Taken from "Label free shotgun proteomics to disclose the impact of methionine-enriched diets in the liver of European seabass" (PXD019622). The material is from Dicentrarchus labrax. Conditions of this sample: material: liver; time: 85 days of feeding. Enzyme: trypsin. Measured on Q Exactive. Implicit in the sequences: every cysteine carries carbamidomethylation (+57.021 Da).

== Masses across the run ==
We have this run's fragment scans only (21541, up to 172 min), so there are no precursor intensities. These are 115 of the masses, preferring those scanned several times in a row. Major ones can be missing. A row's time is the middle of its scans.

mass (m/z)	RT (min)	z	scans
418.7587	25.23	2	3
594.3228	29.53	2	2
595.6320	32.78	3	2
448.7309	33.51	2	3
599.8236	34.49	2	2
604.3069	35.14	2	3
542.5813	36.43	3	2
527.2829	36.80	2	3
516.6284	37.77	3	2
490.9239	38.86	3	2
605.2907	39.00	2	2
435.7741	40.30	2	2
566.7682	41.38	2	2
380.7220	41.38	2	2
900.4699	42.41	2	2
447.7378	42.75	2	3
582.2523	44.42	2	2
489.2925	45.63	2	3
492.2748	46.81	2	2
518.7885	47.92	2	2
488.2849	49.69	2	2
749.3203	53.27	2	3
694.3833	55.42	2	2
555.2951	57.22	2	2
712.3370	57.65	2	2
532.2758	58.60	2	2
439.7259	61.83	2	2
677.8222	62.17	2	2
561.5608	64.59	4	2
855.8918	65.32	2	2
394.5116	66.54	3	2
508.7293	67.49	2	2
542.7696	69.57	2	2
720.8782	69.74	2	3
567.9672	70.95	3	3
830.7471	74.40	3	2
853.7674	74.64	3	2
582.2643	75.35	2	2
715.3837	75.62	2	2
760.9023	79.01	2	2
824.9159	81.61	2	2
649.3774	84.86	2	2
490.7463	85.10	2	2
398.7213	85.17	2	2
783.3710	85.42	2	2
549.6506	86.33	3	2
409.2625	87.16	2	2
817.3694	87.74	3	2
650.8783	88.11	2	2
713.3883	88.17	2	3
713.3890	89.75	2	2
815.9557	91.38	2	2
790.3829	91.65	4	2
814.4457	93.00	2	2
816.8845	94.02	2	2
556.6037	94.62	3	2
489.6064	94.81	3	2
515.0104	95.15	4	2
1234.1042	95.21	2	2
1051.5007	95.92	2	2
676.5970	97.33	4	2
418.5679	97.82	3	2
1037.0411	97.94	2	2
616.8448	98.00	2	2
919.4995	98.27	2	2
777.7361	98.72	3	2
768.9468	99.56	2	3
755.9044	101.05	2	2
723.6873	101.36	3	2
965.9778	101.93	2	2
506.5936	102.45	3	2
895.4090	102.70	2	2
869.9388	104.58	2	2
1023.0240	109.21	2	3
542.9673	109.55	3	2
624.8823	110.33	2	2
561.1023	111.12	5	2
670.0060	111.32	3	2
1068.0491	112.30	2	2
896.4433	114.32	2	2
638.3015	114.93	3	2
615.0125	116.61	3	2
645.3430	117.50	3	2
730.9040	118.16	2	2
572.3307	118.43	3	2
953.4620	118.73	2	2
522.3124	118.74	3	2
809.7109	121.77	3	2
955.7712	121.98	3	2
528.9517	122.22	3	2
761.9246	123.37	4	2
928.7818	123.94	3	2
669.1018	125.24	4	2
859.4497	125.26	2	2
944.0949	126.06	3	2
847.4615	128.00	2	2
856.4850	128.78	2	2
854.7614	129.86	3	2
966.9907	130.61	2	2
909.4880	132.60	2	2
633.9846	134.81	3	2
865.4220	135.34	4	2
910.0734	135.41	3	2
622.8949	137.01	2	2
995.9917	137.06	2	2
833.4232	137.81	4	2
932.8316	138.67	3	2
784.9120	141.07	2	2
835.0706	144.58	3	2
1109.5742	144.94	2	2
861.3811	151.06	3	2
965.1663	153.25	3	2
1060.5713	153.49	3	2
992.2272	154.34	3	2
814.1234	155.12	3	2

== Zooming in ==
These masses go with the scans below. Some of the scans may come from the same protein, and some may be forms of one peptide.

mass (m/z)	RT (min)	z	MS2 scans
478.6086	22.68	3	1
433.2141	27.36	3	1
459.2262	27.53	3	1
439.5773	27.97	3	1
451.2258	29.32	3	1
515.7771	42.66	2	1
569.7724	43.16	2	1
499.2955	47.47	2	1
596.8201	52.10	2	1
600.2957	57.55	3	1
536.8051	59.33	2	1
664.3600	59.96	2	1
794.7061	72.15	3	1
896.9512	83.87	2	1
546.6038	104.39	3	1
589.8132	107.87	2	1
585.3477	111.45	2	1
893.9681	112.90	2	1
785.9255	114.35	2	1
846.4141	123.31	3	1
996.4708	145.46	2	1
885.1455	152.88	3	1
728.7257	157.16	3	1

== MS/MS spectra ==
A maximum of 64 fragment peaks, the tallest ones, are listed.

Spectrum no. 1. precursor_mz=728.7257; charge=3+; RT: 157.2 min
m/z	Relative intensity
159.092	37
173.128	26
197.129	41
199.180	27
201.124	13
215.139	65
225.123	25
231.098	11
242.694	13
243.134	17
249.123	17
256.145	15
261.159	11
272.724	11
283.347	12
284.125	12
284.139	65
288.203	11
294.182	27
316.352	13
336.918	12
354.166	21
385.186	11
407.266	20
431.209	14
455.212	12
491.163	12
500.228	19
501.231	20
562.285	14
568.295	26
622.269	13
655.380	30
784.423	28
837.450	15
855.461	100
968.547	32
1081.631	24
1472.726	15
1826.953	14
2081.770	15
Top hit: ELEITPWFSLIAETFLFK (strong, 90%)
From: isopentenyl-diphosphate Delta-isomerase (idi1, A0A8P4G3Q9)
Peak annotations: immonium W = 159.092, internal-SL-CO = 173.128, internal-SL = 201.124, a2 = 215.139, b2-H2O = 225.123, internal-ET = 231.098, b2 = 243.134, internal-TF = 249.123, internal-PW-CO = 256.145, internal-FL = 261.159, internal-PW = 284.139, y2 = 294.182, b3-H2O = 354.166, internal-TPW = 385.186, y3 = 407.266, internal-PWF = 431.209, b5-H2O = 568.295, y5 = 655.380, y6 = 784.423, y7-H2O = 837.450, y7 = 855.461, y8 = 968.547, y9 = 1081.631

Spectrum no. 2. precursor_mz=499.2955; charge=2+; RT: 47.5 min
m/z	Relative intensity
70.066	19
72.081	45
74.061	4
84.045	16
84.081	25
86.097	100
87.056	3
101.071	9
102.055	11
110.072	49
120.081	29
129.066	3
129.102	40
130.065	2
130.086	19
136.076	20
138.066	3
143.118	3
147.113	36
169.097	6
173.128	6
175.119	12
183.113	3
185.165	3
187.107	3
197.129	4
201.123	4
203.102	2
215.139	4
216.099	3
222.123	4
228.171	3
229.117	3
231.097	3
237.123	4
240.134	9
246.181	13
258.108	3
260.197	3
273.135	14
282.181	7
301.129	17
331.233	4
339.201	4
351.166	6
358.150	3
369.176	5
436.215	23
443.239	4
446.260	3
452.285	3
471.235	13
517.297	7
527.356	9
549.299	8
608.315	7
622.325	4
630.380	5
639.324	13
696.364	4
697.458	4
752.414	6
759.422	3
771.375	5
Top hit: HYGIPAIVK (very strong, 99%)
From: Junction plakoglobin a (jupa, A0A8C4IQJ3)
Peak annotations: immonium P = 70.066, immonium V = 72.081, immonium K-NH3 = 84.081, immonium L/I = 86.097, immonium H = 110.072, y1-H2O = 129.102, y1-NH3 = 130.086, immonium Y = 136.076, y1 = 147.113, internal-PA = 169.097, y2-H2O = 228.171, y2 = 246.181, a2 = 273.135, internal-IPA = 282.181, b2 = 301.129, internal-GIPA = 339.201, b3 = 358.150, a4 = 443.239, b4 = 471.235, y5 = 527.356, b6 = 639.324, y7 = 697.458, b7 = 752.414

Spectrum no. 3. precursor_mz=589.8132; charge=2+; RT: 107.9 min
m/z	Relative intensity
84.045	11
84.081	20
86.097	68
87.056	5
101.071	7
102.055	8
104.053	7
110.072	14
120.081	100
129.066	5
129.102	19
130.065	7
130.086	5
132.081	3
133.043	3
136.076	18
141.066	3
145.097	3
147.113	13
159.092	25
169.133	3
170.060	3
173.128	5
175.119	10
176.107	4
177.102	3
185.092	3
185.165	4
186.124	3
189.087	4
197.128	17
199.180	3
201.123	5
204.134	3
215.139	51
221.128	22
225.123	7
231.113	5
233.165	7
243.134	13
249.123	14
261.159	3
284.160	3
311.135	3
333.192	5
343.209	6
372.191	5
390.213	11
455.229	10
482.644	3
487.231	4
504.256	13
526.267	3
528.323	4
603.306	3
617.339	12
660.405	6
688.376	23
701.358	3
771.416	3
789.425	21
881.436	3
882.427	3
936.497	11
Top hit: ELFTALNGWK (very strong, 99%)
From: Grancalcin (gca, A0A8P4KTW0)
Peak annotations: immonium E-H2O = 84.045, immonium K-NH3 = 84.081, immonium L/I = 86.097, immonium N = 87.056, a1 = 102.055, immonium F = 120.081, y1-H2O = 129.102, y1-NH3 = 130.086, y1 = 147.113, immonium W = 159.092, a2 = 215.139, internal-FT-CO = 221.128, b2-H2O = 225.123, internal-FT-H2O = 231.113, internal-LF-CO = 233.165, b2 = 243.134, internal-FT = 249.123, internal-LF = 261.159, y2 = 333.192, b3-H2O = 372.191, y3 = 390.213, y4-NH3 = 487.231, y4 = 504.256, y5 = 617.339, y6 = 688.376, y8 = 936.497

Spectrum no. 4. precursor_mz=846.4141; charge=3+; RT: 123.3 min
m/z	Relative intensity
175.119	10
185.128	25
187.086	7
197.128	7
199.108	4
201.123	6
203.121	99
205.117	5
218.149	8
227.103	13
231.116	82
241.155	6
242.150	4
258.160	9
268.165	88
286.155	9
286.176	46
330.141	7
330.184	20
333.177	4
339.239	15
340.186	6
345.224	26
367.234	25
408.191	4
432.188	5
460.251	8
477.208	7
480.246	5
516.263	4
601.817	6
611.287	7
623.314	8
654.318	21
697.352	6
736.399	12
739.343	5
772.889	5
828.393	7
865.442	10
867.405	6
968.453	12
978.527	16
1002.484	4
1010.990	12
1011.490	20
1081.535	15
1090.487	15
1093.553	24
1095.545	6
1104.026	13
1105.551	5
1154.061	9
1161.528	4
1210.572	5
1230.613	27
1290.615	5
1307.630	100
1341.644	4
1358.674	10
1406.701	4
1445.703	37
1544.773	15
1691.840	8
Top hit: MVVWGSNAFVSQHDLELYDAVR via the M+1 peak (very strong, 99%)
From: AB hydrolase-1 domain-containing protein (bphl, A0A8P4G775)
Peak annotations: y1 = 175.119, a2 = 203.121, b2 = 231.116, internal-VW-CO = 258.160, internal-VW = 286.155, internal-GSNA = 330.141, b3 = 330.184, y3 = 345.224, y4 = 460.251, b4 = 516.263, y5 = 623.314, y6 = 736.399, y13++ = 772.889, y7 = 865.442, y8 = 978.527, y18-NH3++ = 1002.484, y18++ = 1010.990, y18++ isotope = 1011.490, y9 = 1093.553, y19++ = 1104.026, y10 = 1230.613, y11-NH3 = 1341.644, y11 = 1358.674, y12 = 1445.703, y13 = 1544.773, y14 = 1691.840

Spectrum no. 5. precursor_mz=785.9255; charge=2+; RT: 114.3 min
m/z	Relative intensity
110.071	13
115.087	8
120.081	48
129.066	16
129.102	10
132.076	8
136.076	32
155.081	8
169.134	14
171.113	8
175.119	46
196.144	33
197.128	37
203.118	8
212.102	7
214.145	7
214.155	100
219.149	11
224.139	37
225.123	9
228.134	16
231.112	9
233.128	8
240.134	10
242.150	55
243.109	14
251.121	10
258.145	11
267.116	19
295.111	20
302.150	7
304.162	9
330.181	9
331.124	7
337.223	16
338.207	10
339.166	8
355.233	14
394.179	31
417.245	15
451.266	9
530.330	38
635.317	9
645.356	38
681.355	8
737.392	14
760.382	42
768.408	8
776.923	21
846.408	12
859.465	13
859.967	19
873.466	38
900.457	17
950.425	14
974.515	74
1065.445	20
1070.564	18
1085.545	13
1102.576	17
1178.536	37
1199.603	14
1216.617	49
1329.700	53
Top hit: QIINQTIDDIIER (very strong, 99%)
From: Presequence protease, mitochondrial (pitrm1, A0A8C4ICH9)
Peak annotations: y1 = 175.119, a2 = 214.155, b2-H2O = 224.139, b2-NH3 = 225.123, internal-IN = 228.134, b2 = 242.150, internal-NQ = 243.109, y2 = 304.162, b3-H2O = 337.223, b3-NH3 = 338.207, b3 = 355.233, y3 = 417.245, b4-H2O = 451.266, y4 = 530.330, y5 = 645.356, b6-NH3 = 681.355, y6 = 760.382, prec-H2O++ = 776.923, y7 = 873.466, y8 = 974.515, y9-NH3 = 1085.545, y9 = 1102.576, y10 = 1216.617, y11 = 1329.700

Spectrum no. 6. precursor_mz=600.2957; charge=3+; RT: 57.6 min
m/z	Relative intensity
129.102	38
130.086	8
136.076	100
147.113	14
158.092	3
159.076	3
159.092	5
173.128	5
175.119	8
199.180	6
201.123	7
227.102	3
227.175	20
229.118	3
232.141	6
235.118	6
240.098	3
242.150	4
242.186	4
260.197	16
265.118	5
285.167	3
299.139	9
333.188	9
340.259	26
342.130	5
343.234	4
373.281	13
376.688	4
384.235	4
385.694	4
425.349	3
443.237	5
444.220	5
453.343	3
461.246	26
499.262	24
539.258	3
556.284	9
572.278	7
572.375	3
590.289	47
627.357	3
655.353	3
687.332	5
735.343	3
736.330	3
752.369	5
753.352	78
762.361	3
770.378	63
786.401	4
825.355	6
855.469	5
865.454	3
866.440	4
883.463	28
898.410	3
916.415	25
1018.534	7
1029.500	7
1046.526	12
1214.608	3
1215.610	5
Top hit: QRVN[+0.9840]GVDLYYEQTGR (very strong, 99%)
From: AB hydrolase-1 domain-containing protein (bphl, A0A8P4G775)
Peak annotations: immonium Y = 136.076, y1-NH3 = 158.092, internal-TG = 159.076, y1 = 175.119, internal-DL-CO = 201.123, internal-DL = 229.118, y2 = 232.141, b2 = 285.167, y3 = 333.188, b7-H2O++ = 376.688, b3 = 384.235, b7++ = 385.694, y4-H2O = 443.237, y4-NH3 = 444.220, y4 = 461.246, b4 = 499.262, b5-NH3 = 539.258, b5 = 556.284, y5-H2O = 572.278, y5 = 590.289, a6 = 627.357, b6 = 655.353, y6-H2O = 735.343, y6-NH3 = 736.330, b7-H2O = 752.369, y6 = 753.352, b7 = 770.378, a8 = 855.469, b8-H2O = 865.454, b8-NH3 = 866.440, b8 = 883.463, y7-H2O = 898.410, y7 = 916.415, a9 = 1018.534, y8 = 1029.500, b9 = 1046.526

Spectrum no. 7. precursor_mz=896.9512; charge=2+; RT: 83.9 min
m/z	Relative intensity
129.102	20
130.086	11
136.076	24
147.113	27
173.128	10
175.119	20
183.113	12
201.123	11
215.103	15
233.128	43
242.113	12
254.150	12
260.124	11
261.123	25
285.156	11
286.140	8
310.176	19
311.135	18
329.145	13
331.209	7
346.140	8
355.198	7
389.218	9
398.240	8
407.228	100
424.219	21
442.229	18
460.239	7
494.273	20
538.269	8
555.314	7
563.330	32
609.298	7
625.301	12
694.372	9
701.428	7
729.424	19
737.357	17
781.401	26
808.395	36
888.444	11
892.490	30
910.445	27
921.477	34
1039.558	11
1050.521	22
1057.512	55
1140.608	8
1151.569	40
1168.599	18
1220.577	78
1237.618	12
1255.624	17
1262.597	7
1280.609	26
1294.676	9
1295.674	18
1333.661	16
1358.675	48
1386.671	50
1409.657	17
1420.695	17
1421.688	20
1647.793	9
Top hit: RISATSIYFESMPYK (very strong, 99%)
From: glycine hydroxymethyltransferase (LOC127377667, A0A8C4H6A7)
Peak annotations: y1-H2O = 129.102, y1-NH3 = 130.086, immonium Y = 136.076, y1 = 147.113, internal-SAT-H2O = 242.113, internal-SAT = 260.124, y2 = 310.176, y3-H2O = 389.218, y3 = 407.228, y4 = 538.269, y5 = 625.301, a7 = 701.428, b7 = 729.424, prec-NH3++ = 888.444, b8 = 892.490, b9 = 1039.558, a10 = 1140.608, b10-NH3 = 1151.569, b10 = 1168.599, b11-H2O = 1237.618, b11 = 1255.624, a12 = 1358.675, b12 = 1386.671

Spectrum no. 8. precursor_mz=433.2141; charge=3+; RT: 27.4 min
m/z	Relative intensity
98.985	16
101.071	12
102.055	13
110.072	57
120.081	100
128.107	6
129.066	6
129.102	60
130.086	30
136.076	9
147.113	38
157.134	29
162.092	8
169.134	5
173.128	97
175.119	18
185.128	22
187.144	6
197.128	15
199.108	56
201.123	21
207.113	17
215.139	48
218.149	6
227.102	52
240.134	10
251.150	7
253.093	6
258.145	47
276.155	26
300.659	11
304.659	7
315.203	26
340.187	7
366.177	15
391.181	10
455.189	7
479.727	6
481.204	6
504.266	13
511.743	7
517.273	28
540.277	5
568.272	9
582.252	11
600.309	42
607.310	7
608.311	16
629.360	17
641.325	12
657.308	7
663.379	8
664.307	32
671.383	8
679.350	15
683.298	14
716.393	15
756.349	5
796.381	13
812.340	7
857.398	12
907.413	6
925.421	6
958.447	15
Top hit: PEITTDHLDEK (very strong, 99%)
From: isopentenyl-diphosphate Delta-isomerase (idi1, A0A8P4G3Q9)
Peak annotations: immonium E = 102.055, immonium H = 110.072, y1-H2O = 129.102, y1-NH3 = 130.086, y1 = 147.113, a2 = 199.108, b2 = 227.102, y2-H2O = 258.145, y2 = 276.155, b3 = 340.187, internal-DHL = 366.177, y3 = 391.181, internal-TTDH = 455.189, y8++ = 479.727, internal-DHLD = 481.204, y4 = 504.266, b9++ = 511.743, y5 = 641.325, b6 = 657.308, y6 = 756.349, y7 = 857.398, y8 = 958.447

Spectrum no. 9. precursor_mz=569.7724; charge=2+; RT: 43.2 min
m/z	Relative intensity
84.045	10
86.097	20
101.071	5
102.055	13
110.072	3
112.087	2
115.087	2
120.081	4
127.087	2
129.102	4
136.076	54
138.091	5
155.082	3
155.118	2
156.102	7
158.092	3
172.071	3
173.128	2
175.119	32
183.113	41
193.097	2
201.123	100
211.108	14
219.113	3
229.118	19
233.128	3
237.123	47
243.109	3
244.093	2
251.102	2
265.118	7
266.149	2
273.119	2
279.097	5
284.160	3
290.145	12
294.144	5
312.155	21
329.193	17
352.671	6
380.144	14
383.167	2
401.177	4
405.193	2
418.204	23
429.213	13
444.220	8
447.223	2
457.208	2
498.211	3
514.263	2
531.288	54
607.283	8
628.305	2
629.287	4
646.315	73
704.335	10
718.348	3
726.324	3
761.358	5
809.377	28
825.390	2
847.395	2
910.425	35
Top hit: EVTYDLQDR (very strong, 99%)
From: glycine hydroxymethyltransferase (LOC127377667, A0A8C4H6A7)
Peak annotations: immonium E-H2O = 84.045, immonium L/I = 86.097, immonium Q = 101.071, a1 = 102.055, immonium R-NH3 = 112.087, immonium Y = 136.076, y1-NH3 = 158.092, y1 = 175.119, a2 = 201.123, b2-H2O = 211.108, b2 = 229.118, internal-TY-CO = 237.123, internal-QD = 244.093, internal-YD-CO = 251.102, internal-TY = 265.118, y4++ = 266.149, y2-NH3 = 273.119, internal-YD = 279.097, y2 = 290.145, b3-H2O = 312.155, internal-TYD = 380.144, y3-NH3 = 401.177, y6++ = 405.193, y3 = 418.204, y4-NH3 = 514.263, y4 = 531.288, y5-H2O = 628.305, y5-NH3 = 629.287, y5 = 646.315, y6 = 809.377, y7 = 910.425

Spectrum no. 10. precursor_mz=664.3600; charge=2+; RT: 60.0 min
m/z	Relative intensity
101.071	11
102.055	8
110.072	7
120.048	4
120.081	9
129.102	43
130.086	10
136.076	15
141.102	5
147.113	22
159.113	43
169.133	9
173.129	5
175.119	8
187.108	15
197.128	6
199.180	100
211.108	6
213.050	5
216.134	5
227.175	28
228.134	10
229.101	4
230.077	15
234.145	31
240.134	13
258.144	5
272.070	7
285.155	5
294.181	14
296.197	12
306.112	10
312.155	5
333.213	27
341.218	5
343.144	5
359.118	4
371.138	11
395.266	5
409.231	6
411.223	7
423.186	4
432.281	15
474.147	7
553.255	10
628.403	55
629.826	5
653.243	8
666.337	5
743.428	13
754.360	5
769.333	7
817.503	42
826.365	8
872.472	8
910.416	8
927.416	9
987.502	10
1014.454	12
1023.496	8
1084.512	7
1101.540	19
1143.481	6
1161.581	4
Top hit: LLNDEDPVVVSK (very strong, 99%)
From: Junction plakoglobin a (jupa, A0A8C4IQJ3)
Peak annotations: immonium E = 102.055, y1-H2O = 129.102, y1-NH3 = 130.086, y1 = 147.113, internal-VS-CO = 159.113, internal-PV-CO = 169.133, internal-VS = 187.108, internal-PV = 197.128, a2 = 199.180, y2-H2O = 216.134, b2 = 227.175, internal-LN = 228.134, internal-ND = 230.077, y2 = 234.145, internal-PVV = 296.197, internal-DPV = 312.155, y3 = 333.213, b3 = 341.218, internal-NDE = 359.118, internal-PVVV = 395.266, internal-DPVV = 411.223, y4 = 432.281, internal-NDED = 474.147, y6 = 628.403, y7 = 743.428, y8 = 872.472, y9 = 987.502, y10-NH3 = 1084.512, y10 = 1101.540

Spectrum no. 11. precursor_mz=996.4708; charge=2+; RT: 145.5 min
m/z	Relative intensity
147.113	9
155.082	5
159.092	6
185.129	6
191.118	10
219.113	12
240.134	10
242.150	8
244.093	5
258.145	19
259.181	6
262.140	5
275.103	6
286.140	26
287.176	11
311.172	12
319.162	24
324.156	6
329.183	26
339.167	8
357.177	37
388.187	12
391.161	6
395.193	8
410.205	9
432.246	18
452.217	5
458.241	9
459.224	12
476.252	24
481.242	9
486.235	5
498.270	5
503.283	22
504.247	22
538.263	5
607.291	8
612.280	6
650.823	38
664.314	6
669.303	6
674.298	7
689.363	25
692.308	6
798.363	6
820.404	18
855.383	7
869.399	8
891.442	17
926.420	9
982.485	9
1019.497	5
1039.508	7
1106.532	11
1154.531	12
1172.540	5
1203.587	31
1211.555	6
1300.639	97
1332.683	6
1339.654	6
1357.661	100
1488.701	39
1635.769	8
Top hit: unassigned

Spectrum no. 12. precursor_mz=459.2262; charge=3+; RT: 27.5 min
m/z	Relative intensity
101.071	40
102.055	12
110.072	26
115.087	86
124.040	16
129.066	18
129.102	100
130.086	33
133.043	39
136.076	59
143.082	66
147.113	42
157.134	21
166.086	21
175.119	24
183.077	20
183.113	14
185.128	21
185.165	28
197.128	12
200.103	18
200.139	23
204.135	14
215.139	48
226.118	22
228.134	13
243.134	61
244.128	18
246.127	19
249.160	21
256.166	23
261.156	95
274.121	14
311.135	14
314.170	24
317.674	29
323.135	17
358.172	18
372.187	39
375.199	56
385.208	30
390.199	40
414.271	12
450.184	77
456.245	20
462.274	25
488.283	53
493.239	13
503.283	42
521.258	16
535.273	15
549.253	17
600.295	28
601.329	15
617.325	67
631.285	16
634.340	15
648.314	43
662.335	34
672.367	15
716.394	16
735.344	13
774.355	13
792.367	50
Top hit: AALEAQGSCLNNK (very strong, 99%)
From: glycine hydroxymethyltransferase (LOC127377667, A0A8C4H6A7)
Peak annotations: immonium Q = 101.071, immonium E = 102.055, a2 = 115.087, y1-H2O = 129.102, y1-NH3 = 130.086, immonium C(cam) = 133.043, b2 = 143.082, y1 = 147.113, y2-NH3 = 244.128, b3 = 256.166, y2 = 261.156, internal-ALE = 314.170, y3-NH3 = 358.172, y3 = 375.199, b4 = 385.208, b5 = 456.245, y4 = 488.283, y5-NH3 = 631.285, y5 = 648.314, y6 = 735.344, y7-H2O = 774.355, y7 = 792.367

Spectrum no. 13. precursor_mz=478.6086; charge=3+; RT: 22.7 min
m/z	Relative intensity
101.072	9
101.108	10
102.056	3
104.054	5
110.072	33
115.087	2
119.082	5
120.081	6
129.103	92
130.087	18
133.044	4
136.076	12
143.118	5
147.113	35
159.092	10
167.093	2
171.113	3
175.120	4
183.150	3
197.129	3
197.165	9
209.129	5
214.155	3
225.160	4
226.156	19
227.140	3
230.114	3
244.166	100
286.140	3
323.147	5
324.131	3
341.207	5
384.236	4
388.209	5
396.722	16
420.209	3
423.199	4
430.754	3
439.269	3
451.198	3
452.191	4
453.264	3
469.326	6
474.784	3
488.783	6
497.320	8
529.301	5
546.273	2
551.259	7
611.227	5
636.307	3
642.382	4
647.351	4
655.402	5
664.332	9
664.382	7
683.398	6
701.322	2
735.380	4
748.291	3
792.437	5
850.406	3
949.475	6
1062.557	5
Top hit: KIVEGHQIAVDPK (very strong, 99%)
From: Glyoxylate reductase/hydroxypyruvate reductase (zgc:136493, A0A8C4DKH2)
Peak annotations: immonium Q = 101.072, a1 = 101.108, immonium E = 102.056, immonium H = 110.072, y1-H2O = 129.103, y1-NH3 = 130.087, internal-AV-CO = 143.118, y1 = 147.113, internal-AV = 171.113, b2-NH3 = 225.160, y2-H2O = 226.156, y2-NH3 = 227.140, y2 = 244.166, internal-VEG = 286.140, internal-GHQ = 323.147, internal-EGH = 324.131, b7-NH3++ = 388.209, b7++ = 396.722, internal-VEGH = 423.199, internal-EGHQ = 452.191, b8++ = 453.264, b9++ = 488.783, y5 = 529.301, y6 = 642.382, b6-NH3 = 647.351, b6 = 664.382, b7 = 792.437

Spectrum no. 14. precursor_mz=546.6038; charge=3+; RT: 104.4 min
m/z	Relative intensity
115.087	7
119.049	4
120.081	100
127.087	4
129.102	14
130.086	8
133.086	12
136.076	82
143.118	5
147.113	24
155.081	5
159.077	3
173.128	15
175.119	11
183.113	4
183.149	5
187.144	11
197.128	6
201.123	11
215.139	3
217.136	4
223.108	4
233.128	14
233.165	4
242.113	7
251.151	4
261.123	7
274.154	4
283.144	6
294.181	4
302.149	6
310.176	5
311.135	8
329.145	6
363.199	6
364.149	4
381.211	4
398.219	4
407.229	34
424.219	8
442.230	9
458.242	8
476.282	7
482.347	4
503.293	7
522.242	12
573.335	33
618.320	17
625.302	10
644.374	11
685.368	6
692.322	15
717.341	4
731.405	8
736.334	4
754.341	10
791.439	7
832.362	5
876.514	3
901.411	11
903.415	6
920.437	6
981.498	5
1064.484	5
Top hit: ISATSIYFESMPYK via the M+1 peak (very strong, 99%)
From: glycine hydroxymethyltransferase (LOC127377667, A0A8C4H6A7)
Peak annotations: immonium F = 120.081, y1-H2O = 129.102, y1-NH3 = 130.086, immonium Y = 136.076, y1 = 147.113, internal-SA = 159.077, a2 = 173.128, b2-H2O = 183.113, b2 = 201.123, y4-NH3++ = 261.123, y2 = 310.176, internal-FES = 364.149, y3 = 407.229, b5-H2O = 442.230, y5 = 625.302, y6-H2O = 736.334, y6 = 754.341, y7 = 901.411, y8 = 1064.484

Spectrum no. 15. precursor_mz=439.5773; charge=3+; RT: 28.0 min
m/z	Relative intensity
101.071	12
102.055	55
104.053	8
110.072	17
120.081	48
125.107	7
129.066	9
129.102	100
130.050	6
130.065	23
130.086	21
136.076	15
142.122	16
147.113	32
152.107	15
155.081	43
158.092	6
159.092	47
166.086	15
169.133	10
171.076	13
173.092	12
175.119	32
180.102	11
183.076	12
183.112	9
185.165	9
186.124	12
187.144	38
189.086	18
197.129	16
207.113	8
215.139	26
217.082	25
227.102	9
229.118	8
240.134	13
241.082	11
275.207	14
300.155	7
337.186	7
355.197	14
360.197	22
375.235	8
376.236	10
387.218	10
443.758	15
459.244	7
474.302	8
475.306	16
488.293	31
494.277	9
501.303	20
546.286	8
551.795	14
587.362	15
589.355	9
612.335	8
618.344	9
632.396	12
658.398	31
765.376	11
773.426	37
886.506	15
Top hit: no peptide assigned

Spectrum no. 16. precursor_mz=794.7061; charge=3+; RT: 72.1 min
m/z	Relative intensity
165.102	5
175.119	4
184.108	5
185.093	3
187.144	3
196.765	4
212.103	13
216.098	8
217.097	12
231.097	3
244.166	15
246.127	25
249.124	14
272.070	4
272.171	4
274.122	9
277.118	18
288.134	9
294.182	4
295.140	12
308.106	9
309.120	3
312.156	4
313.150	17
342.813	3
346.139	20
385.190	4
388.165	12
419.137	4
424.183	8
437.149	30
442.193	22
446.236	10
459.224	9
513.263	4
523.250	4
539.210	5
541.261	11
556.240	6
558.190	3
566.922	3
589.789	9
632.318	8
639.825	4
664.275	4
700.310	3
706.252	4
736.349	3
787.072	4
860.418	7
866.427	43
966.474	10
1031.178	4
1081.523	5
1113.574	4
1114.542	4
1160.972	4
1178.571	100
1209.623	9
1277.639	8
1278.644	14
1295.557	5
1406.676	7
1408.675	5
Top hit: FECINPNTEVPSQPHWSSPR (very strong, 99%)
From: Presequence protease, mitochondrial (pitrm1, A0A8C4ICH9)
Peak annotations: y1 = 175.119, internal-NP-CO = 184.108, internal-PS = 185.093, internal-NP = 212.103, internal-NT = 216.098, internal-TE = 231.097, internal-CI-CO = 246.127, a2 = 249.124, y2 = 272.171, internal-CI = 274.122, b2 = 277.118, internal-PNT-H2O = 295.140, internal-PNT = 313.150, y6++ = 385.190, internal-CIN = 388.165, b3-H2O = 419.137, b3 = 437.149, internal-PNTE = 442.193, y4 = 446.236, y9++ = 541.261, y10++ = 589.789, y5 = 632.318, b5 = 664.275, y7 = 866.427, y9 = 1081.523, y10 = 1178.571, y11 = 1277.639, y12 = 1406.676

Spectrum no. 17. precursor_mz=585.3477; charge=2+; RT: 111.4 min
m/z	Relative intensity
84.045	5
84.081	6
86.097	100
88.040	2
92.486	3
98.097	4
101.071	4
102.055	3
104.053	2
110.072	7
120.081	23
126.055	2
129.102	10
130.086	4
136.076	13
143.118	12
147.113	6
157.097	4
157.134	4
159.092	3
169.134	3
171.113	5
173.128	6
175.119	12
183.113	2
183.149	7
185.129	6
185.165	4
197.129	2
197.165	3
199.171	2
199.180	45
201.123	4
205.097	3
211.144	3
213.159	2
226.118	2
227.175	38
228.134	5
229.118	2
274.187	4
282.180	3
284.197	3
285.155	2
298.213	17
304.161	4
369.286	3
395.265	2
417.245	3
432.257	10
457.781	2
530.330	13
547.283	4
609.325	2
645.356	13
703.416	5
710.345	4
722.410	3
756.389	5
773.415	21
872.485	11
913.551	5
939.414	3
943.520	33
Top hit: LLAVQDLLER (very strong, 99%)
From: Endonuclease/exonuclease/phosphatase family domain-containing protein 1 (eepd1, A0A8C4GMF8)
Peak annotations: immonium E-H2O = 84.045, immonium L/I = 86.097, immonium D = 88.040, immonium Q = 101.071, immonium E = 102.055, internal-AV-CO = 143.118, internal-LA-CO = 157.134, internal-AV = 171.113, y1 = 175.119, internal-LA = 185.129, a2 = 199.180, internal-DL-CO = 201.123, b2 = 227.175, internal-VQ = 228.134, internal-DL = 229.118, internal-LAV = 284.197, b3 = 298.213, y2 = 304.161, y3 = 417.245, y4 = 530.330, y5 = 645.356, y6-NH3 = 756.389, y6 = 773.415, y7 = 872.485, y8 = 943.520

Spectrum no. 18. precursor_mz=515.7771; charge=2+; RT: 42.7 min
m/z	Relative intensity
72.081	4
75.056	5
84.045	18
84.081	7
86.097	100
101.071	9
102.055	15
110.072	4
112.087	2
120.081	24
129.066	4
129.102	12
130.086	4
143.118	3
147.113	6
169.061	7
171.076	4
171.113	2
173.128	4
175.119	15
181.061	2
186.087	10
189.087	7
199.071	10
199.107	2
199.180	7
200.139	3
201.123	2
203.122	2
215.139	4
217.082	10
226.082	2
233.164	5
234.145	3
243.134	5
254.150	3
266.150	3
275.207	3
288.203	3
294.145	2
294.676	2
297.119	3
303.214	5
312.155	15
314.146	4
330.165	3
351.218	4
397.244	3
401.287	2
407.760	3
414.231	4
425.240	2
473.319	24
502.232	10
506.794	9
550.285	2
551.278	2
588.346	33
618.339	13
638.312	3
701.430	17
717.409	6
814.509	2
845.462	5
Top hit: GQQVGCLLR (very strong, 99%)
From: AP-2 complex subunit alpha (A0A8P4KE59)
Peak annotations: immonium V = 72.081, immonium Q-NH3 = 84.045, immonium L/I = 86.097, immonium Q = 101.071, immonium R-NH3 = 112.087, b2-NH3 = 169.061, y1 = 175.119, b2 = 186.087, y2 = 288.203, b3-NH3 = 297.119, b3 = 314.146, y3 = 401.287, y5 = 618.339, y6 = 717.409, y7 = 845.462

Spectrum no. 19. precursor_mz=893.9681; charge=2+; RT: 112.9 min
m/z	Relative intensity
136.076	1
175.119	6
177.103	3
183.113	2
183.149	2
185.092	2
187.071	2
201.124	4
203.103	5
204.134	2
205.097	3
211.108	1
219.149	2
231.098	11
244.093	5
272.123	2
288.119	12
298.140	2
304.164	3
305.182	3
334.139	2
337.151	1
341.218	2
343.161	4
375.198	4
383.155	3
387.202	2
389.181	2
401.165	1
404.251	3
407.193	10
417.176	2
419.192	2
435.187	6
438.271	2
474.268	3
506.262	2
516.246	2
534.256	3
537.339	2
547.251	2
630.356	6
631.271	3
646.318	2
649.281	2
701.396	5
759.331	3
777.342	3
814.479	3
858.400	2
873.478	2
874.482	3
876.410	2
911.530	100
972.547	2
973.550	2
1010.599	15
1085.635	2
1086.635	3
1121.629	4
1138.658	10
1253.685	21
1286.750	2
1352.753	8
Top hit: TEGFVDQVPLAGVVAER (very strong, 99%)
From: Acyl-coenzyme A thioesterase 4 (LOC127353894, A0A8C4ESF6)
Peak annotations: y1 = 175.119, internal-GF-CO = 177.103, internal-EG = 187.071, a2 = 203.103, internal-GF = 205.097, b2 = 231.098, internal-DQ = 244.093, b3 = 288.119, y2 = 304.164, internal-EGF = 334.139, internal-LAGV = 341.218, internal-VDQ = 343.161, y3 = 375.198, a4 = 407.193, b4-H2O = 417.176, internal-GFVD = 419.192, b4 = 435.187, internal-QVPL = 438.271, y4 = 474.268, a5 = 506.262, b5-H2O = 516.246, b5 = 534.256, internal-PLAGVV = 537.339, y6 = 630.356, b6-H2O = 631.271, b6 = 649.281, y7 = 701.396, b7-H2O = 759.331, b7 = 777.342, y8 = 814.479, b8-H2O = 858.400, b8 = 876.410, y9 = 911.530, y10 = 1010.599, y11-NH3 = 1121.629, y11 = 1138.658, y12 = 1253.685, y13 = 1352.753
Likely interfering peptide: EVGDVSILVNNAGIVTGK/2 at m/z 892.99, with y2 = 204.134, y3 = 305.182, b4 = 401.165, y4 = 404.251, y9 = 873.478, y10 = 972.547, y11 = 1085.635

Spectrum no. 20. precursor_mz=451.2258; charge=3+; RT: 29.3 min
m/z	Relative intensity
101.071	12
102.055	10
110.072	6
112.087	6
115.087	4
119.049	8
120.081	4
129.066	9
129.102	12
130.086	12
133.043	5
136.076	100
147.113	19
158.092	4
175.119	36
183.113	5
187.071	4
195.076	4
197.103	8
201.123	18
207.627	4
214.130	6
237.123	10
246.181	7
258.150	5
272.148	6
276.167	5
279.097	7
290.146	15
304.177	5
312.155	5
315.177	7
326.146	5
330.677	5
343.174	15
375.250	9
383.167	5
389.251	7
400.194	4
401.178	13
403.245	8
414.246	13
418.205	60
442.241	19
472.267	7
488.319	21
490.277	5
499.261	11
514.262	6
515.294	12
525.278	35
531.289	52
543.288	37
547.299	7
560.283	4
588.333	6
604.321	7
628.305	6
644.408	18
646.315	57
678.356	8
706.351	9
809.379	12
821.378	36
Compared with scan 9, the neutral mass is about 213.13 Da heavier. Shared peaks include scan 9's y1, y2, y3, y4, y5 and y6. Shifted by that mass: that scan's b2 to 442.241 (b4 here).
Top hit: GREVTYDLQDR (very strong, 99%)
From: glycine hydroxymethyltransferase (LOC127377667, A0A8C4H6A7)
Peak annotations: immonium Q = 101.071, immonium E = 102.055, immonium R-NH3 = 112.087, immonium Y = 136.076, y1-NH3 = 158.092, y1 = 175.119, internal-VT-H2O = 183.113, b2-NH3 = 197.103, internal-VT = 201.123, b2 = 214.130, b5++ = 272.148, internal-YD = 279.097, y2 = 290.146, a3 = 315.177, b3-NH3 = 326.146, b3 = 343.174, y3-H2O = 400.194, y3-NH3 = 401.178, a4 = 414.246, y3 = 418.205, b4 = 442.241, y4-NH3 = 514.262, a5 = 515.294, b5-H2O = 525.278, y4 = 531.289, b5 = 543.288, y5-H2O = 628.305, y5 = 646.315, a6 = 678.356, b6 = 706.351, y6 = 809.379, b7 = 821.378

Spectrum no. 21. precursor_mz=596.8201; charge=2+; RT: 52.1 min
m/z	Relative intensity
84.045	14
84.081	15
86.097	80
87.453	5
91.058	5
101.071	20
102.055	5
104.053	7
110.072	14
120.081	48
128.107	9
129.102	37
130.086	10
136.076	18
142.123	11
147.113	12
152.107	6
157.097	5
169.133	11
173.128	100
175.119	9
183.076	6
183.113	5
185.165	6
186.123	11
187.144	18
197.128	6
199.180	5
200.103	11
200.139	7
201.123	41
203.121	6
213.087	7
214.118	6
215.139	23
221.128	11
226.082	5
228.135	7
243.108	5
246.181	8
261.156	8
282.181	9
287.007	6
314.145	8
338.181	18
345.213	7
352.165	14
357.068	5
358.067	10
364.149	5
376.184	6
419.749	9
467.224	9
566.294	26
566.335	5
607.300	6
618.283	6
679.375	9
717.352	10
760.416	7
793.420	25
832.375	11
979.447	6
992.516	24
Top hit: TVAQNIVEYR (very strong, 99%)
From: Endonuclease/exonuclease/phosphatase family domain-containing protein 1 (eepd1, A0A8C4GMF8)
Peak annotations: immonium E-H2O = 84.045, immonium L/I = 86.097, immonium Q = 101.071, immonium E = 102.055, immonium Y = 136.076, a2 = 173.128, y1 = 175.119, b2-H2O = 183.113, internal-AQ = 200.103, internal-NI-CO = 200.139, b2 = 201.123, internal-NI = 228.135, internal-QN = 243.108, internal-AQN = 314.145, y2 = 338.181, y3 = 467.224, y4 = 566.294, y5 = 679.375, y6 = 793.420, y8 = 992.516

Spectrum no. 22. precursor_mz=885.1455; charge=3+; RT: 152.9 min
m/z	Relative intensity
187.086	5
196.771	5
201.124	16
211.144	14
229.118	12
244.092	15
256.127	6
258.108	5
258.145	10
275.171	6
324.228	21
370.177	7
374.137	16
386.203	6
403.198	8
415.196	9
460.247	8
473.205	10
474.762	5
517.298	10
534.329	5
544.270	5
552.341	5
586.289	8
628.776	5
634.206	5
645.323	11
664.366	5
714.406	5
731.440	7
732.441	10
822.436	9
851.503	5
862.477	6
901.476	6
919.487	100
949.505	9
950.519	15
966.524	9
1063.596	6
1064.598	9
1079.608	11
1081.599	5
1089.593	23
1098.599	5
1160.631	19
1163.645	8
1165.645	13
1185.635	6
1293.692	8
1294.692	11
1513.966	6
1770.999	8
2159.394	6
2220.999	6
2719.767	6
Top hit: DLWPLLLSAQENIAGIPSAFLEQK (strong, 90%)
From: Serine/arginine repetitive matrix protein 1 (srrm1, A0A8C4DB85)
Peak annotations: a2 = 201.124, internal-PL = 211.144, b2 = 229.118, internal-EN = 244.092, internal-PSA = 256.127, internal-QE = 258.108, y2-NH3 = 258.145, y2 = 275.171, internal-PLL = 324.228, y3-H2O = 386.203, internal-PSAF = 403.198, b3 = 415.196, y8++ = 460.247, y4 = 517.298, internal-PSAFLE = 645.323, y5 = 664.366, y7 = 822.436, b7 = 851.503, y8-H2O = 901.476, y8 = 919.487, y18-H2O++ = 949.505, y10 = 1089.593, y11 = 1160.631

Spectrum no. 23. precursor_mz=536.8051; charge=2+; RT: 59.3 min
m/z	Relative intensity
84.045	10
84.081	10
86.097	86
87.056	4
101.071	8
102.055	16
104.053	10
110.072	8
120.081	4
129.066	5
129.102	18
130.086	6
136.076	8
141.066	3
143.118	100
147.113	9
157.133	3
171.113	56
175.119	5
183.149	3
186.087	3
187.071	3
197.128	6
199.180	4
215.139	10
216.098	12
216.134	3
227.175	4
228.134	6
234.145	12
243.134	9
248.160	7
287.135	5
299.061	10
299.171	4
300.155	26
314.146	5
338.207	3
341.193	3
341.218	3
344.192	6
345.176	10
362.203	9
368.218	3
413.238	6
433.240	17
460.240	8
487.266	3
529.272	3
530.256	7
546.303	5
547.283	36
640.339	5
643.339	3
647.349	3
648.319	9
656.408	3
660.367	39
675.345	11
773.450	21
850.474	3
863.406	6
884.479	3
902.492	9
Top hit: GLELLNAQSK (very strong, 99%)
From: Presequence protease, mitochondrial (pitrm1, A0A8C4ICH9)
Peak annotations: immonium E-H2O = 84.045, immonium K-NH3 = 84.081, immonium L/I = 86.097, immonium N = 87.056, immonium Q = 101.071, immonium E = 102.055, y1-H2O = 129.102, y1-NH3 = 130.086, a2 = 143.118, y1 = 147.113, b2 = 171.113, internal-NA = 186.087, internal-LL-CO = 199.180, internal-LE-CO = 215.139, internal-QS = 216.098, y2-H2O = 216.134, internal-LL = 227.175, internal-LN = 228.134, y2 = 234.145, internal-LE = 243.134, internal-AQS = 287.135, internal-LNA = 299.171, b3 = 300.155, internal-NAQ = 314.146, internal-LLN = 341.218, y3-H2O = 344.192, y3-NH3 = 345.176, y3 = 362.203, b4 = 413.238, y4 = 433.240, y5-H2O = 529.272, y5-NH3 = 530.256, y5 = 547.283, y6-NH3 = 643.339, y6 = 660.367, y7 = 773.450, y8-H2O = 884.479, y8 = 902.492

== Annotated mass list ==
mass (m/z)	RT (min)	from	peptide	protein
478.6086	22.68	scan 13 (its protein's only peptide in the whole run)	KIVEGHQIAVDPK	Glyoxylate reductase/hydroxypyruvate reductase (A0A8C4DKH2) (rests on one peptide)
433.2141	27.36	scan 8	PEITTDHLDEK	idi1
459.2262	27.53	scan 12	AALEAQGSCLNNK	glycine hydroxymethyltransferase (A0A8C4H6A7)
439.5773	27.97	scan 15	unlabelled	-
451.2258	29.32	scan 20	GREVTYDLQDR	glycine hydroxymethyltransferase (A0A8C4H6A7)
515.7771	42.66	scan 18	GQQVGCLLR	AP-2 complex subunit alpha (A0A8P4KE59)
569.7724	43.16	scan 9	EVTYDLQDR	glycine hydroxymethyltransferase (A0A8C4H6A7)
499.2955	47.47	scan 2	HYGIPAIVK	jupa
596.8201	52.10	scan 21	TVAQNIVEYR	eepd1
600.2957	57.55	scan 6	QRVN[+0.9840]GVDLYYEQTGR	bphl
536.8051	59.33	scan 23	GLELLNAQSK	pitrm1
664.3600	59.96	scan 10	LLNDEDPVVVSK	jupa
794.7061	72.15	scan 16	FECINPNTEVPSQPHWSSPR	pitrm1
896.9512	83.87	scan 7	RISATSIYFESMPYK	glycine hydroxymethyltransferase (A0A8C4H6A7)
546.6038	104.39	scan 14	ISATSIYFESMPYK via the M+1 peak	glycine hydroxymethyltransferase (A0A8C4H6A7)
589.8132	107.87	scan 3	ELFTALNGWK	gca
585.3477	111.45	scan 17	LLAVQDLLER	eepd1
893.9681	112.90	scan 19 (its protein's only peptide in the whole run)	TEGFVDQVPLAGVVAER	Acyl-coenzyme A thioesterase 4 (A0A8C4ESF6) (rests on one peptide)
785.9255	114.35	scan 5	QIINQTIDDIIER	pitrm1
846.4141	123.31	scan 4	MVVWGSNAFVSQHDLELYDAVR via the M+1 peak	bphl
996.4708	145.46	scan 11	unlabelled	-
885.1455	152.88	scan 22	DLWPLLLSAQENIAGIPSAFLEQK	srrm1
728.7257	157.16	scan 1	ELEITPWFSLIAETFLFK	idi1

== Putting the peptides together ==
- Scans 1 and 8: 2 peptides of isopentenyl-diphosphate Delta-isomerase (idi1, A0A8P4G3Q9). These scans cover residues 102-112 and 290-307 of its 327 residues.
- Scans 2 and 10: 2 peptides of Junction plakoglobin a (jupa, A0A8C4IQJ3). These scans cover residues 139-150 and 468-476 of its 723 residues.
- Scans 4 and 6: 2 peptides of AB hydrolase-1 domain-containing protein (bphl, A0A8P4G775). These scans cover residues 36-50 and 151-172 of its 284 residues.
- Scans 5, 16 and 23: 3 peptides of Presequence protease, mitochondrial (pitrm1, A0A8C4ICH9). These scans cover residues 286-305, 404-416 and 539-548 of its 1025 residues.
- Scans 7, 9, 12, 14 and 20: 5 peptides of glycine hydroxymethyltransferase (LOC127377667, A0A8C4H6A7). These scans cover residues 82-94, 181-195 and 302-312 of its 502 residues.
- Scans 17 and 21: 2 peptides of Endonuclease/exonuclease/phosphatase family domain-containing protein 1 (eepd1, A0A8C4GMF8). These scans cover residues 60-69 and 286-295 of its 556 residues.